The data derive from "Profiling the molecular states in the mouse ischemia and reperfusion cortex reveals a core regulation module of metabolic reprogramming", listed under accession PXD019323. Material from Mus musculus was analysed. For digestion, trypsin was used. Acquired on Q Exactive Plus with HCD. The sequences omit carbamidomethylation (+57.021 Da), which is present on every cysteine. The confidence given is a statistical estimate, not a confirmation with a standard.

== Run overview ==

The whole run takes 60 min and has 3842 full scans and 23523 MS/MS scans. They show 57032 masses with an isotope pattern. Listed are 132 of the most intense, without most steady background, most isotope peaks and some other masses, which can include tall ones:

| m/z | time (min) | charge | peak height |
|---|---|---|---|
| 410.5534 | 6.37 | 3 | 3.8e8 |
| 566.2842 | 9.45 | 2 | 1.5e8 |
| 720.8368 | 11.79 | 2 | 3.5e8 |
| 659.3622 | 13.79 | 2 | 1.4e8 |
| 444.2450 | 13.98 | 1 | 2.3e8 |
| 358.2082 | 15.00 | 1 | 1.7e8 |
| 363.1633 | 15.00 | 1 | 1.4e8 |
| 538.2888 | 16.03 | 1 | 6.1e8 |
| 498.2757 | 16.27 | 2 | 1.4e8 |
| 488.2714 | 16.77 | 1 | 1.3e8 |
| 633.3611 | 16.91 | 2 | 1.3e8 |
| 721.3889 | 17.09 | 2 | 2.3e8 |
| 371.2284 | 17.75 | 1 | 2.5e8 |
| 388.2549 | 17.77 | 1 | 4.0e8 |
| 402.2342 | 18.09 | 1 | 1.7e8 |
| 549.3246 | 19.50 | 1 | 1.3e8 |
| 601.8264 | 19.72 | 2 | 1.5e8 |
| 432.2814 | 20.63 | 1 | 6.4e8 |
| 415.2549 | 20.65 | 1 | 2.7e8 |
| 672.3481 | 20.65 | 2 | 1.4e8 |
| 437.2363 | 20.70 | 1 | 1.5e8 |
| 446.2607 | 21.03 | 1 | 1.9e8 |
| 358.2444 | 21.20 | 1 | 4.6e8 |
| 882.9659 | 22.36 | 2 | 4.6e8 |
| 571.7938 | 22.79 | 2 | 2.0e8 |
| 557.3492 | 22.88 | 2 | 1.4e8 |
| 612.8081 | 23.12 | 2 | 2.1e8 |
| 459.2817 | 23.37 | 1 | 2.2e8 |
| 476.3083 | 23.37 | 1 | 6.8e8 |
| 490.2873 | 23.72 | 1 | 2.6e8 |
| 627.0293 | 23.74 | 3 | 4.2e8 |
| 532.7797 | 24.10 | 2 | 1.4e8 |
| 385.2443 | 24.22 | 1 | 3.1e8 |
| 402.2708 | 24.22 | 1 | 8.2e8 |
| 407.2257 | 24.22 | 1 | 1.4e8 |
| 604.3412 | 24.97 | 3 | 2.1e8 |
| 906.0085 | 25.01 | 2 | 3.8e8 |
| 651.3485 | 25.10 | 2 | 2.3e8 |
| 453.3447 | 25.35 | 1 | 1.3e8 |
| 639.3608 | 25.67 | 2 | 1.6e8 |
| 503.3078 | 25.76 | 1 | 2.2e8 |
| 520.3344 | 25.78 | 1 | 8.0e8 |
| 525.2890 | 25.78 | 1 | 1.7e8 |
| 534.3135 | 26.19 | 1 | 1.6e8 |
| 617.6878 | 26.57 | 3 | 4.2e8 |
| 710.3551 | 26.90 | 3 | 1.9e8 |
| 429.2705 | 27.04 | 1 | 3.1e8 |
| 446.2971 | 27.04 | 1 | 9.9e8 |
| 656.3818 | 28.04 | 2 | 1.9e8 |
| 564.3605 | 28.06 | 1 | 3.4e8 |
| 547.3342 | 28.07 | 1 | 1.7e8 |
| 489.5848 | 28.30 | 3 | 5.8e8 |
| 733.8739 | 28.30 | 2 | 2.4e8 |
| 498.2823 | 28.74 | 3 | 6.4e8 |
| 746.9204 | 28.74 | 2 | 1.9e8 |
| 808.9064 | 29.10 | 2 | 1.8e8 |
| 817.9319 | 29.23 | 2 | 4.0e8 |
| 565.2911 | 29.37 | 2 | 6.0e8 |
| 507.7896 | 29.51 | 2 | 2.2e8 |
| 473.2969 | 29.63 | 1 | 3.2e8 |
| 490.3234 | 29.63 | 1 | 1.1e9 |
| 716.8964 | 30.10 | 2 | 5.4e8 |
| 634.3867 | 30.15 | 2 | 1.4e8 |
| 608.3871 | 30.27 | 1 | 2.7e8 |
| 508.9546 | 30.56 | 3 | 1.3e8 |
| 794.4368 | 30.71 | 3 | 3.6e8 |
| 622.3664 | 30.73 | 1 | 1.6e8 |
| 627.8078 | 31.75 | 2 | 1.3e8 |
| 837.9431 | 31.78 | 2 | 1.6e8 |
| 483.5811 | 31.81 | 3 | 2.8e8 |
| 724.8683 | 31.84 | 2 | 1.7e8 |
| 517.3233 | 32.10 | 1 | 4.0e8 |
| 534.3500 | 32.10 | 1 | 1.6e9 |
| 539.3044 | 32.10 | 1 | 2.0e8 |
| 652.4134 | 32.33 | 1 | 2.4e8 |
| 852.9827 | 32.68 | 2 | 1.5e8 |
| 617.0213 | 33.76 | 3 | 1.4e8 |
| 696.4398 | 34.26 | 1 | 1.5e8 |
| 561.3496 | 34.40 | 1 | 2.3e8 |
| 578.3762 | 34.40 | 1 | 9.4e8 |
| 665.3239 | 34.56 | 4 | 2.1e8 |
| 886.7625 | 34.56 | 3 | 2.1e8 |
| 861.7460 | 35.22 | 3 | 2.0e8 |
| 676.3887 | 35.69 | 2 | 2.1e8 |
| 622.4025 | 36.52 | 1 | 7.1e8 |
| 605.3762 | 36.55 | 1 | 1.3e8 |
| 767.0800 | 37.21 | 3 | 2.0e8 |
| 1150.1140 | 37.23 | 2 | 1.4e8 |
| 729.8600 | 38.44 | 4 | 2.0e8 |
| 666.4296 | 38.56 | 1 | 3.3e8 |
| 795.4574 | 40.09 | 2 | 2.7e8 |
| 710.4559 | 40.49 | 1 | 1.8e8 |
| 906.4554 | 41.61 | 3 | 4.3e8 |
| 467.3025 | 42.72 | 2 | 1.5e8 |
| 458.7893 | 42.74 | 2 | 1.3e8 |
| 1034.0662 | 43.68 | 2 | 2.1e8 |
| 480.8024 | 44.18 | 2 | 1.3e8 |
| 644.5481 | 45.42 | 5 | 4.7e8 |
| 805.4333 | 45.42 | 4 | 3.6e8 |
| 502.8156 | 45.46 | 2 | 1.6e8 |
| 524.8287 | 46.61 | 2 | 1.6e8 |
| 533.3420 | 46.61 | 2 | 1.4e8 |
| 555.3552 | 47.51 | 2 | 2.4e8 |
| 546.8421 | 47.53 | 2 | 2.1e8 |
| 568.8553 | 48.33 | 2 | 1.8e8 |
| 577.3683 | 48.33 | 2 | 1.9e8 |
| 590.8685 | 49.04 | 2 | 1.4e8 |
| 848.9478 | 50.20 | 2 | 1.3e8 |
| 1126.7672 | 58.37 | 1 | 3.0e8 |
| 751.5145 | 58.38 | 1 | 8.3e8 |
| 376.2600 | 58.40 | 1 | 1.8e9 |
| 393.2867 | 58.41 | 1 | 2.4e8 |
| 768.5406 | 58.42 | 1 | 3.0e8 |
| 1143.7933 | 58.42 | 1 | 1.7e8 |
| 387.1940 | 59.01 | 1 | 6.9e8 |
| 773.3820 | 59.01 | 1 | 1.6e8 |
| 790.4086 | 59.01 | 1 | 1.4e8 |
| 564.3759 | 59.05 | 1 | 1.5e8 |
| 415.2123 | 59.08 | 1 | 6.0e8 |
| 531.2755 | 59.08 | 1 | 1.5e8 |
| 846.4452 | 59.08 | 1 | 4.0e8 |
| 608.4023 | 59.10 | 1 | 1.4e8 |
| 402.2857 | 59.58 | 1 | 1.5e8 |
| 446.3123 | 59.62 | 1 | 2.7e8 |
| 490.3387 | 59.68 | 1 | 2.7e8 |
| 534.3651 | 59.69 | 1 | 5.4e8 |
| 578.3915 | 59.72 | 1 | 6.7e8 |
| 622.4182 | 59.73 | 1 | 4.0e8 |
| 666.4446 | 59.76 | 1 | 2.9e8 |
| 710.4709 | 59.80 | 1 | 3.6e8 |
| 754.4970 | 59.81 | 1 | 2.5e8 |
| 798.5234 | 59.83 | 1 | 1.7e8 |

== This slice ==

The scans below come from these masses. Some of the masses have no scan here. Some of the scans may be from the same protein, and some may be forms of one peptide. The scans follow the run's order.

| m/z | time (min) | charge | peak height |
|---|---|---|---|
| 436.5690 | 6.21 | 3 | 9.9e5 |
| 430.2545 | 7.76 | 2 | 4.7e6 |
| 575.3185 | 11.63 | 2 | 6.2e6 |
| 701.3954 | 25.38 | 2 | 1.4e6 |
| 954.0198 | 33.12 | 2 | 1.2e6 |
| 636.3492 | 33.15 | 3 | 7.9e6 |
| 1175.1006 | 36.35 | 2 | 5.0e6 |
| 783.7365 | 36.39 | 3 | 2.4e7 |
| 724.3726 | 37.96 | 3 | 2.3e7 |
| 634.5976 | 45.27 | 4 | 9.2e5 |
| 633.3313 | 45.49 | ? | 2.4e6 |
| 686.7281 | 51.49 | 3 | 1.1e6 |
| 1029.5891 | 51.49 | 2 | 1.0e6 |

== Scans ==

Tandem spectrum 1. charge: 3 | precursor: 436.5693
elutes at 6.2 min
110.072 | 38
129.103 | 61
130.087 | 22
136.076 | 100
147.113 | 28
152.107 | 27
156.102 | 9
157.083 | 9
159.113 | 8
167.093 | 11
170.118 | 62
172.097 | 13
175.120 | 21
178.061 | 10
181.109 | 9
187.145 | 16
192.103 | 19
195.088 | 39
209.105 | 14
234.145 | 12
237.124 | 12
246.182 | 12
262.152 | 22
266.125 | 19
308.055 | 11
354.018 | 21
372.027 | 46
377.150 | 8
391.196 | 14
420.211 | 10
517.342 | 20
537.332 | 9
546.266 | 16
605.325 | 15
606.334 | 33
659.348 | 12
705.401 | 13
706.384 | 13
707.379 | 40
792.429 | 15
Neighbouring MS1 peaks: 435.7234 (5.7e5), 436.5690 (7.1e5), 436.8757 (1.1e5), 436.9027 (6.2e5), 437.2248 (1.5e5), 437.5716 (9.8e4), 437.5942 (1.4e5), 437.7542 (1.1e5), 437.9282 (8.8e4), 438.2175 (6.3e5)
Peptide: IGHAHSGMGK[hydroxyisobutyryl]VK
Certainty: 40%
Next best: none close
Protein: Synapsin-2 (Syn2, Q64332), if the peptide is right
Peak labels:
110.072,immonium H
129.103,y1-H2O
130.087,y1-NH3
147.113,y1
246.182,y2
705.401,y6
792.429,y7

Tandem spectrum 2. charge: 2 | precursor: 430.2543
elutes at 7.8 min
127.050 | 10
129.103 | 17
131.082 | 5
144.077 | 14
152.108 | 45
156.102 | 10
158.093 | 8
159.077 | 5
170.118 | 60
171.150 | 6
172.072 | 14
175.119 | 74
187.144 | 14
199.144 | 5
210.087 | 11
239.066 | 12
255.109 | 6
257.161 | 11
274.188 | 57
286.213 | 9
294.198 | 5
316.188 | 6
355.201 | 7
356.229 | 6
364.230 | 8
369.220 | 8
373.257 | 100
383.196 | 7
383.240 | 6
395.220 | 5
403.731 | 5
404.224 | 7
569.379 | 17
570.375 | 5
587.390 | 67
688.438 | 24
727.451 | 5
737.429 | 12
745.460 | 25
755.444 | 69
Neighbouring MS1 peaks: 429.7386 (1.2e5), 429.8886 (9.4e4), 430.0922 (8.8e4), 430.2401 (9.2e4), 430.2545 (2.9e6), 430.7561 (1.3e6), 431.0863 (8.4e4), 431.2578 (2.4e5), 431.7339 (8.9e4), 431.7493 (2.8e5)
Peptide: NGTK[hydroxyisobutyryl]VVR
Certainty: 90%
Next best: none close
Protein: Synapsin-2 (Syn2, Q64332)
Peak labels:
131.082,int(GT-CO)
144.077,a2
158.093,y1-NH3
159.077,int(GT)
171.150,int(VV-CO)
172.072,b2
175.119,y1
199.144,int(VV)
255.109,b3-H2O
257.161,y2-NH3
274.188,y2
294.198,y4^2
316.188,int(TK[hydroxyisobutyryl])
356.229,y3-NH3
364.230,y6-H2O^2
373.257,y3
569.379,y4-H2O
587.390,y4
688.438,y5
727.451,y6-H2O
745.460,y6

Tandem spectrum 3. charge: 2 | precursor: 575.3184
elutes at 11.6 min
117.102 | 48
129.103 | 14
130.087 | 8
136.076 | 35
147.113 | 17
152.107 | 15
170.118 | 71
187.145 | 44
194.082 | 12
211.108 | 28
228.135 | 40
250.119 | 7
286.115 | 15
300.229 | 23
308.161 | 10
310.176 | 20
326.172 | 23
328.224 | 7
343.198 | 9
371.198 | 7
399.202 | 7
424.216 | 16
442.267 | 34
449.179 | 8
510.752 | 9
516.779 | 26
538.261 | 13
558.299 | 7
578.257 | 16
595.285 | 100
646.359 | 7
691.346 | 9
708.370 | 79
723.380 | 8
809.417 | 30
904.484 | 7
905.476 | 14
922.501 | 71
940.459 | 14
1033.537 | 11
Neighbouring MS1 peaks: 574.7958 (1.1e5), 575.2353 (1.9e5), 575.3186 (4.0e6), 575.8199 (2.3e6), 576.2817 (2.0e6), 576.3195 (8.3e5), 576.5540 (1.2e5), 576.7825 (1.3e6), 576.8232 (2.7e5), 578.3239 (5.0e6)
Peptide: VQK[hydroxyisobutyryl]IGNNYK
Certainty: 90%
Next best: none close
Protein: Synapsin-2 (Syn2, Q64332)
Peak labels:
129.103,y1-H2O
130.087,y1-NH3
136.076,immonium Y
147.113,y1
211.108,b2-NH3
228.135,b2
286.115,int(GNN)
300.229,int(K[hydroxyisobutyryl]I-CO)
310.176,y2
328.224,int(K[hydroxyisobutyryl]I)
343.198,int(QK[hydroxyisobutyryl])
399.202,int(IGNN)
424.216,y3
442.267,b3
449.179,int(GNNY)
538.261,y4
578.257,y5-NH3
595.285,y5
691.346,y6-NH3
708.370,y6
905.476,y7-NH3
922.501,y7
1033.537,y8-NH3

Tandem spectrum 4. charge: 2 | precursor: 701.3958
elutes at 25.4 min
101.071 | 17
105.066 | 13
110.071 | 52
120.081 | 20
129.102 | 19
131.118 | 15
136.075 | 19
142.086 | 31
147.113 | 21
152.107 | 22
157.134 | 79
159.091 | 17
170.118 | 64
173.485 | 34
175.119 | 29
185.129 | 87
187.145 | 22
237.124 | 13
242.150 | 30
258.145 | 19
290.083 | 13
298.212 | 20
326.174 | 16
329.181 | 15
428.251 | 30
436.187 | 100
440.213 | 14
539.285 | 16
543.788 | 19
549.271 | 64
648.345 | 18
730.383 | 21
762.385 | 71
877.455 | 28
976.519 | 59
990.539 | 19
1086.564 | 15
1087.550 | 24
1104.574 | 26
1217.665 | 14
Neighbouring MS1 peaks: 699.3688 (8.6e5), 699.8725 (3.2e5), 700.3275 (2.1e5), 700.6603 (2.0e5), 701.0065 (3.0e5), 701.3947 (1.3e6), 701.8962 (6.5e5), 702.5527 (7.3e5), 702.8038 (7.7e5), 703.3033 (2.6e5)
Peptide: LALQK[hydroxyisobutyryl]NVICEK
Certainty: 90%
Next best: none close
Protein: DnaJ homolog subfamily A member 4 (Dnaja4, Q9JMC3)
Peak labels:
101.071,immonium Q
129.102,y1-H2O
147.113,y1
157.134,a2
185.129,b2
242.150,int(LQ)
258.145,y2-H2O
290.083,int(CE)
298.212,b3
329.181,int(K[hydroxyisobutyryl]N)
428.251,int(K[hydroxyisobutyryl]NV)
436.187,y3
543.788,y8-H2O^2
549.271,y4
648.345,y5
762.385,y6
976.519,y7
1086.564,y8-H2O
1087.550,y8-NH3
1104.574,y8
1217.665,y9

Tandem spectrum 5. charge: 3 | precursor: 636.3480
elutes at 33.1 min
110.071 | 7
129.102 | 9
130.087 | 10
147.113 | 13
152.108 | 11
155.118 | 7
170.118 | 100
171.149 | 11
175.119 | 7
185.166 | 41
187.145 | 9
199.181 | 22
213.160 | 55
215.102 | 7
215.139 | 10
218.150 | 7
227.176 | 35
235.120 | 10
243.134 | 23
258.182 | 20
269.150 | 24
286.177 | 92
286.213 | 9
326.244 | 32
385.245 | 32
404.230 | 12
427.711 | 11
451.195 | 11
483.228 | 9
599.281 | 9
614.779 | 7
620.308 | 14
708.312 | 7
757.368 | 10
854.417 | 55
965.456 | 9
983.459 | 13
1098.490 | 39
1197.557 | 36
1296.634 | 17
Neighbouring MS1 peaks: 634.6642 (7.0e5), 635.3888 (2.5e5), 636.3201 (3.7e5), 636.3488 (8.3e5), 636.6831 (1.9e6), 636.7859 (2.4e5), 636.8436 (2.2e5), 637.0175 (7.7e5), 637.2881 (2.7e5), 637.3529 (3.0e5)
Peptide: AK[hydroxyisobutyryl]VLLVVDEPHTDWAK
Certainty: 90%
Next best: none close
Protein: Synapsin-2 (Syn2, Q64332)
Peak labels:
110.071,immonium H
129.102,y1-H2O
130.087,y1-NH3
147.113,y1
185.166,int(VL-CO)
199.181,int(LL-CO)
213.160,int(VL)
215.102,int(VD)
218.150,y2
227.176,int(LL)
235.120,int(PH)
258.182,a2
269.150,b2-NH3
286.177,b2
326.244,int(VLL)
385.245,b3
404.230,y3
427.711,y7^2
451.195,int(PHTD)
483.228,y8-H2O^2
599.281,y10^2
620.308,y5
708.312,int(PHTDWA)
757.368,y6
854.417,y7
965.456,y8-H2O
983.459,y8
1098.490,y9
1197.557,y10
1296.634,y11

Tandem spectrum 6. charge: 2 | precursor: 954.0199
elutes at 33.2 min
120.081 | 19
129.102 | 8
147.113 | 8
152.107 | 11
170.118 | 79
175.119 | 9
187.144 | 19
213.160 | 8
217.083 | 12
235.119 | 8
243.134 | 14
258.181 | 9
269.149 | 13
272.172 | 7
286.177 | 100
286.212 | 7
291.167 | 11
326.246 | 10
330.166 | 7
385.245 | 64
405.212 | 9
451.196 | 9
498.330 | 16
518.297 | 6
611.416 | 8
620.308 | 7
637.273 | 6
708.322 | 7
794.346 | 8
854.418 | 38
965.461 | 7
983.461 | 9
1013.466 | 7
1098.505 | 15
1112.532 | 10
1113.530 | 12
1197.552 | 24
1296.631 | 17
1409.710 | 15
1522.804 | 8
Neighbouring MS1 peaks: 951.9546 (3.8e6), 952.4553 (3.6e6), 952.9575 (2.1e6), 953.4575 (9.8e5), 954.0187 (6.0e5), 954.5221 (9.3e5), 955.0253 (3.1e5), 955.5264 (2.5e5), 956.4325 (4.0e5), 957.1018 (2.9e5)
The same neutral mass as scan 5, at another charge and at about the same time. Recurring here: that scan's b2, b3, y1, y5, y7, y8, y10 and y11.
Peptide: AK[hydroxyisobutyryl]VLLVVDEPHTDWAK
Certainty: 90%
Next best: none close
Protein: Synapsin-2 (Syn2, Q64332)
Peak labels:
129.102,y1-H2O
147.113,y1
213.160,int(VL)
217.083,int(TD)
235.119,int(PH)
258.181,a2
269.149,b2-NH3
286.177,b2
326.246,int(VLL)
385.245,b3
451.196,int(PHTD)
498.330,b4
611.416,b5
620.308,y5
637.273,int(PHTDW)
854.418,y7
965.461,y8-H2O
983.461,y8
1197.552,y10
1296.631,y11
1409.710,y12
1522.804,y13

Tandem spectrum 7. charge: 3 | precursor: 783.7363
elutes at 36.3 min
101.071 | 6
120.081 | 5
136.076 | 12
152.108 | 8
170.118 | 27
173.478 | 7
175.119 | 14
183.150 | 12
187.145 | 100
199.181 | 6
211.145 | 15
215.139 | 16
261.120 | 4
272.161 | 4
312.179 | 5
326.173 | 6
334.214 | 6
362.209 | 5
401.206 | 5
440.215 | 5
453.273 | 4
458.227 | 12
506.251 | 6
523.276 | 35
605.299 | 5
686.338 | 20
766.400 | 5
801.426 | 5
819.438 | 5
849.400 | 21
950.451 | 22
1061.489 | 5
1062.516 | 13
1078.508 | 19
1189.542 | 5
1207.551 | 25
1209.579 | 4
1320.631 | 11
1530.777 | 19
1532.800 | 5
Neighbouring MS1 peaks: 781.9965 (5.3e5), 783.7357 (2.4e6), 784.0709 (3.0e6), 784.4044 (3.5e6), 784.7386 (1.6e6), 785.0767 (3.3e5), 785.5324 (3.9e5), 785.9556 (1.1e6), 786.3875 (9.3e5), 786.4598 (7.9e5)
Peptide: TLGGEK[hydroxyisobutyryl]FPLIEQTYYPNHR
Certainty: 90%
Next best: none close
Protein: Synapsin-2 (Syn2, Q64332)
Peak labels:
101.071,immonium Q
120.081,immonium F
136.076,immonium Y
175.119,y1
183.150,int(PL-CO)
187.145,a2
211.145,int(PL)
215.139,b2
272.161,b3
312.179,y2
334.214,int(K[hydroxyisobutyryl]F-CO)
362.209,int(K[hydroxyisobutyryl]F)
401.206,int(GEK[hydroxyisobutyryl])
440.215,b5-H2O
453.273,int(PLIE)
458.227,b5
506.251,y4-NH3
523.276,y4
686.338,y5
849.400,y6
950.451,y7
1061.489,y8-NH3
1078.508,y8
1189.542,y9-H2O
1207.551,y9
1320.631,y10
1530.777,y12

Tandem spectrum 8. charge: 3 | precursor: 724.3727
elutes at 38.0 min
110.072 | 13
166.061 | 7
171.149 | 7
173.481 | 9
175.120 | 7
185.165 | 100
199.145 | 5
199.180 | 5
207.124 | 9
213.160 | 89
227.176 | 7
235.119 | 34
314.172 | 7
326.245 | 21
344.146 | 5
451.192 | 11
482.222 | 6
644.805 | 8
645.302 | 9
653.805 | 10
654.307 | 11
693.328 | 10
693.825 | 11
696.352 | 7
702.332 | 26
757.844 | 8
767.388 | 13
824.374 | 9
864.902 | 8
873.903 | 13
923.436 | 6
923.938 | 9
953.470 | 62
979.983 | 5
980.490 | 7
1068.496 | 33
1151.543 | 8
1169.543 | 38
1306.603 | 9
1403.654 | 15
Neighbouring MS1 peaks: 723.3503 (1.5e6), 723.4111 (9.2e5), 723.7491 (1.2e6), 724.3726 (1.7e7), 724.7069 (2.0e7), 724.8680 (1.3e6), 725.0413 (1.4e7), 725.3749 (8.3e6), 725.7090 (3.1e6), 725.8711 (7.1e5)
Peptide: VLLVVDEPHTDWAK[hydroxyisobutyryl]CFR
Certainty: 90%
Next best: none close
Protein: Synapsin-2 (Syn2, Q64332)
Peak labels:
110.072,immonium H
171.149,int(VV-CO)
175.120,y1
185.165,a2
199.145,int(VV)
199.180,int(LL-CO)
207.124,int(PH-CO)
213.160,b2
227.176,int(LL)
235.119,int(PH)
314.172,int(VVD)
326.245,b3
344.146,int(VDE)
451.192,int(PHTD)
482.222,y3
644.805,y9-H2O^2
645.302,y9-H2O^2 isotope
653.805,y9^2
654.307,y9^2 isotope
693.328,y10-H2O^2
693.825,y10-NH3^2
696.352,y4
702.332,y10^2
757.844,y11-H2O^2
767.388,y5
824.374,y12^2
864.902,y13-H2O^2
873.903,y13^2
923.436,y14^2
923.938,y14^2 isotope
953.470,y6
979.983,y15^2
980.490,y15^2 isotope
1068.496,y7
1151.543,y8-H2O
1169.543,y8
1306.603,y9
1403.654,y10

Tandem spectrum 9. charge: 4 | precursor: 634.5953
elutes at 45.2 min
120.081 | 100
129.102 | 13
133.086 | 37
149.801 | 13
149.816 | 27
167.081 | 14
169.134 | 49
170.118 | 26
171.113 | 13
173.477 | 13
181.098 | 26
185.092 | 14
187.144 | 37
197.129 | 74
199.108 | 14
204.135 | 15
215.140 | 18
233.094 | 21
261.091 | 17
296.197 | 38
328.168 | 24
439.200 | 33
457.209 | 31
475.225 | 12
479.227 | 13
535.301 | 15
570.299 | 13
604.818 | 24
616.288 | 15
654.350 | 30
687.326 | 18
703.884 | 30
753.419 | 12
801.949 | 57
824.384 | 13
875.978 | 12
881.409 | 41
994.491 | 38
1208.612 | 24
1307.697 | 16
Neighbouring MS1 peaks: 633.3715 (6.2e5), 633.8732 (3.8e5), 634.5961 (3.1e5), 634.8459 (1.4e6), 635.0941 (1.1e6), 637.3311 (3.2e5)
Peptide: EMLTLPTFPVVVK[hydroxyisobutyryl]IGHAHSGMGK
Certainty: 90%
Next best: none close
Protein: Synapsin-2 (Syn2, Q64332)
Peak labels:
120.081,immonium F
129.102,y1-H2O
169.134,int(PV-CO)
171.113,int(IG)
181.098,int(PT-H2O)
187.144,int(LT-CO)
197.129,int(PV)
199.108,int(PT)
204.135,y2
215.140,int(LT)
233.094,a2
261.091,b2
296.197,int(PVV)
457.209,b4-H2O
475.225,b4
479.227,y5
570.299,b5-H2O
604.818,y11^2
616.288,y6
654.350,y12^2
687.326,y7
703.884,y13^2
753.419,y14^2
801.949,y15^2
824.384,y8
881.409,y9
994.491,y10
1208.612,y11
1307.697,y12

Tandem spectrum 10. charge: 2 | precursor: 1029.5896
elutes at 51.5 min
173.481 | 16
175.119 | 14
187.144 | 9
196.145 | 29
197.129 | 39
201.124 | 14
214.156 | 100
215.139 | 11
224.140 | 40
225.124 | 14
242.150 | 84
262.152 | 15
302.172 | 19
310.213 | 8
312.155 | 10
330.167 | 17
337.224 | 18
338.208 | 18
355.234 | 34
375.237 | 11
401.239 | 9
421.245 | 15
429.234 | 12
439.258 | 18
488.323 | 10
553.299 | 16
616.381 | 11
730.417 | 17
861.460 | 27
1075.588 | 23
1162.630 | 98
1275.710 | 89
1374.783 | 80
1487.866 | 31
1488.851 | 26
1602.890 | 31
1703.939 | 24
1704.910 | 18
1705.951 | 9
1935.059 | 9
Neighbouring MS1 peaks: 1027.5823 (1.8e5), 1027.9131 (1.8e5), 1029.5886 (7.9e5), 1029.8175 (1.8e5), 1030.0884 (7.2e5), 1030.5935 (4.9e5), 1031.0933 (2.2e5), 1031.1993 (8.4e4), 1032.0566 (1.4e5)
Peptide: QLITDLVISK[hydroxyisobutyryl]MNQLLSR
Certainty: 90%
Next best: none close
Protein: Synapsin-2 (Syn2, Q64332)
Peak labels:
175.119,y1
187.144,int(IT-CO)
197.129,int(IT-H2O)
201.124,int(IS)
214.156,a2
215.139,int(IT)
224.140,b2-H2O
225.124,b2-NH3
242.150,b2
262.152,y2
302.172,int(SK[hydroxyisobutyryl])
312.155,int(ITD-H2O)
330.167,int(ITD)
337.224,b3-H2O
338.208,b3-NH3
355.234,b3
375.237,y3
429.234,int(TDLV)
439.258,b4-NH3
488.323,y4
553.299,b5-H2O
616.381,y5
730.417,y6
861.460,y7
1075.588,y8
1162.630,y9
1275.710,y10
1374.783,y11
1487.866,y12
1602.890,y13
1703.939,y14

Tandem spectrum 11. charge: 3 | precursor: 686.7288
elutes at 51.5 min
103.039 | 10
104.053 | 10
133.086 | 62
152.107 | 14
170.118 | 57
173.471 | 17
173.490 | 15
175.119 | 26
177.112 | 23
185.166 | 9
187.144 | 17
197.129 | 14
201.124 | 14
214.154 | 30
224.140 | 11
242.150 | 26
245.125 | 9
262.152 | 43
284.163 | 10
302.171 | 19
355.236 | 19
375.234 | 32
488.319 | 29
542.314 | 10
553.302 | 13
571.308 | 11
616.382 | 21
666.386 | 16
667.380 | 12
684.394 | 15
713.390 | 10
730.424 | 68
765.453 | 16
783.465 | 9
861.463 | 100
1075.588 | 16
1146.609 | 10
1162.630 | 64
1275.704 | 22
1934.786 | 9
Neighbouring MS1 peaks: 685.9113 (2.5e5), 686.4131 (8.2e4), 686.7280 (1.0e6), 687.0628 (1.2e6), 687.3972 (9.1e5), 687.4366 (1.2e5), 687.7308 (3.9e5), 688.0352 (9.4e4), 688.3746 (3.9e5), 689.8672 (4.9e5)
The same neutral mass as scan 10, in a different charge state and at about the same time. Recurring here: scan 10's y3, y4, y5, y6, y7, y8, y9 and y10.
Peptide: QLITDLVISK[hydroxyisobutyryl]MNQLLSR
Certainty: 90%
Next best: none close
Protein: Synapsin-2 (Syn2, Q64332)
Peak labels:
104.053,immonium M
175.119,y1
201.124,int(IS)
214.154,a2
224.140,b2-H2O
242.150,b2
245.125,y2-NH3
262.152,y2
284.163,int(SK[hydroxyisobutyryl]-H2O)
302.171,int(SK[hydroxyisobutyryl])
355.236,b3
375.234,y3
488.319,y4
553.302,b5-H2O
571.308,b5
616.382,y5
666.386,b6-H2O
684.394,b6
713.390,y6-NH3
730.424,y6
765.453,b7-H2O
783.465,b7
861.463,y7
1075.588,y8
1162.630,y9
1275.704,y10

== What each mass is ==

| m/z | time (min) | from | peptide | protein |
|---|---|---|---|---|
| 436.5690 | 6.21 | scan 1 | IGHAHSGMGK[hydroxyisobutyryl]VK (only a guess) | Syn2, if the peptide is right |
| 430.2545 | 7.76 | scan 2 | NGTK[hydroxyisobutyryl]VVR | Syn2 |
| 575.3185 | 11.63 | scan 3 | VQK[hydroxyisobutyryl]IGNNYK | Syn2 |
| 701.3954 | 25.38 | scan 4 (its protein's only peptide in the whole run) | LALQK[hydroxyisobutyryl]NVICEK | Dnaja4 (rests on one peptide) |
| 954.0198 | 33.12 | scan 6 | AK[hydroxyisobutyryl]VLLVVDEPHTDWAK | Syn2 |
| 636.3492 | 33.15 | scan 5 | AK[hydroxyisobutyryl]VLLVVDEPHTDWAK | Syn2 |
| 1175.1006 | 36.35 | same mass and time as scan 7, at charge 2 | TLGGEK[hydroxyisobutyryl]FPLIEQTYYPNHR | Syn2 |
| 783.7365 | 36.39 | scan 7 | TLGGEK[hydroxyisobutyryl]FPLIEQTYYPNHR | Syn2 |
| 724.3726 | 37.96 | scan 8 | VLLVVDEPHTDWAK[hydroxyisobutyryl]CFR | Syn2 |
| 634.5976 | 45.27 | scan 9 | EMLTLPTFPVVVK[hydroxyisobutyryl]IGHAHSGMGK | Syn2 |
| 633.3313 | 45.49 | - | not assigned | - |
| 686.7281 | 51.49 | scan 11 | QLITDLVISK[hydroxyisobutyryl]MNQLLSR | Syn2 |
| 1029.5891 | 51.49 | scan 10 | QLITDLVISK[hydroxyisobutyryl]MNQLLSR | Syn2 |

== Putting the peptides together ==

- Scans 2, 3, 5, 6, 7, 8, 9, 10 and 11: 7 peptides of Synapsin-2 (Syn2, Q64332). These scans cover residues 114-132, 171-177, 239-280, 317-325 and 405-421 of its 586 residues. Scan 1 may belong here too.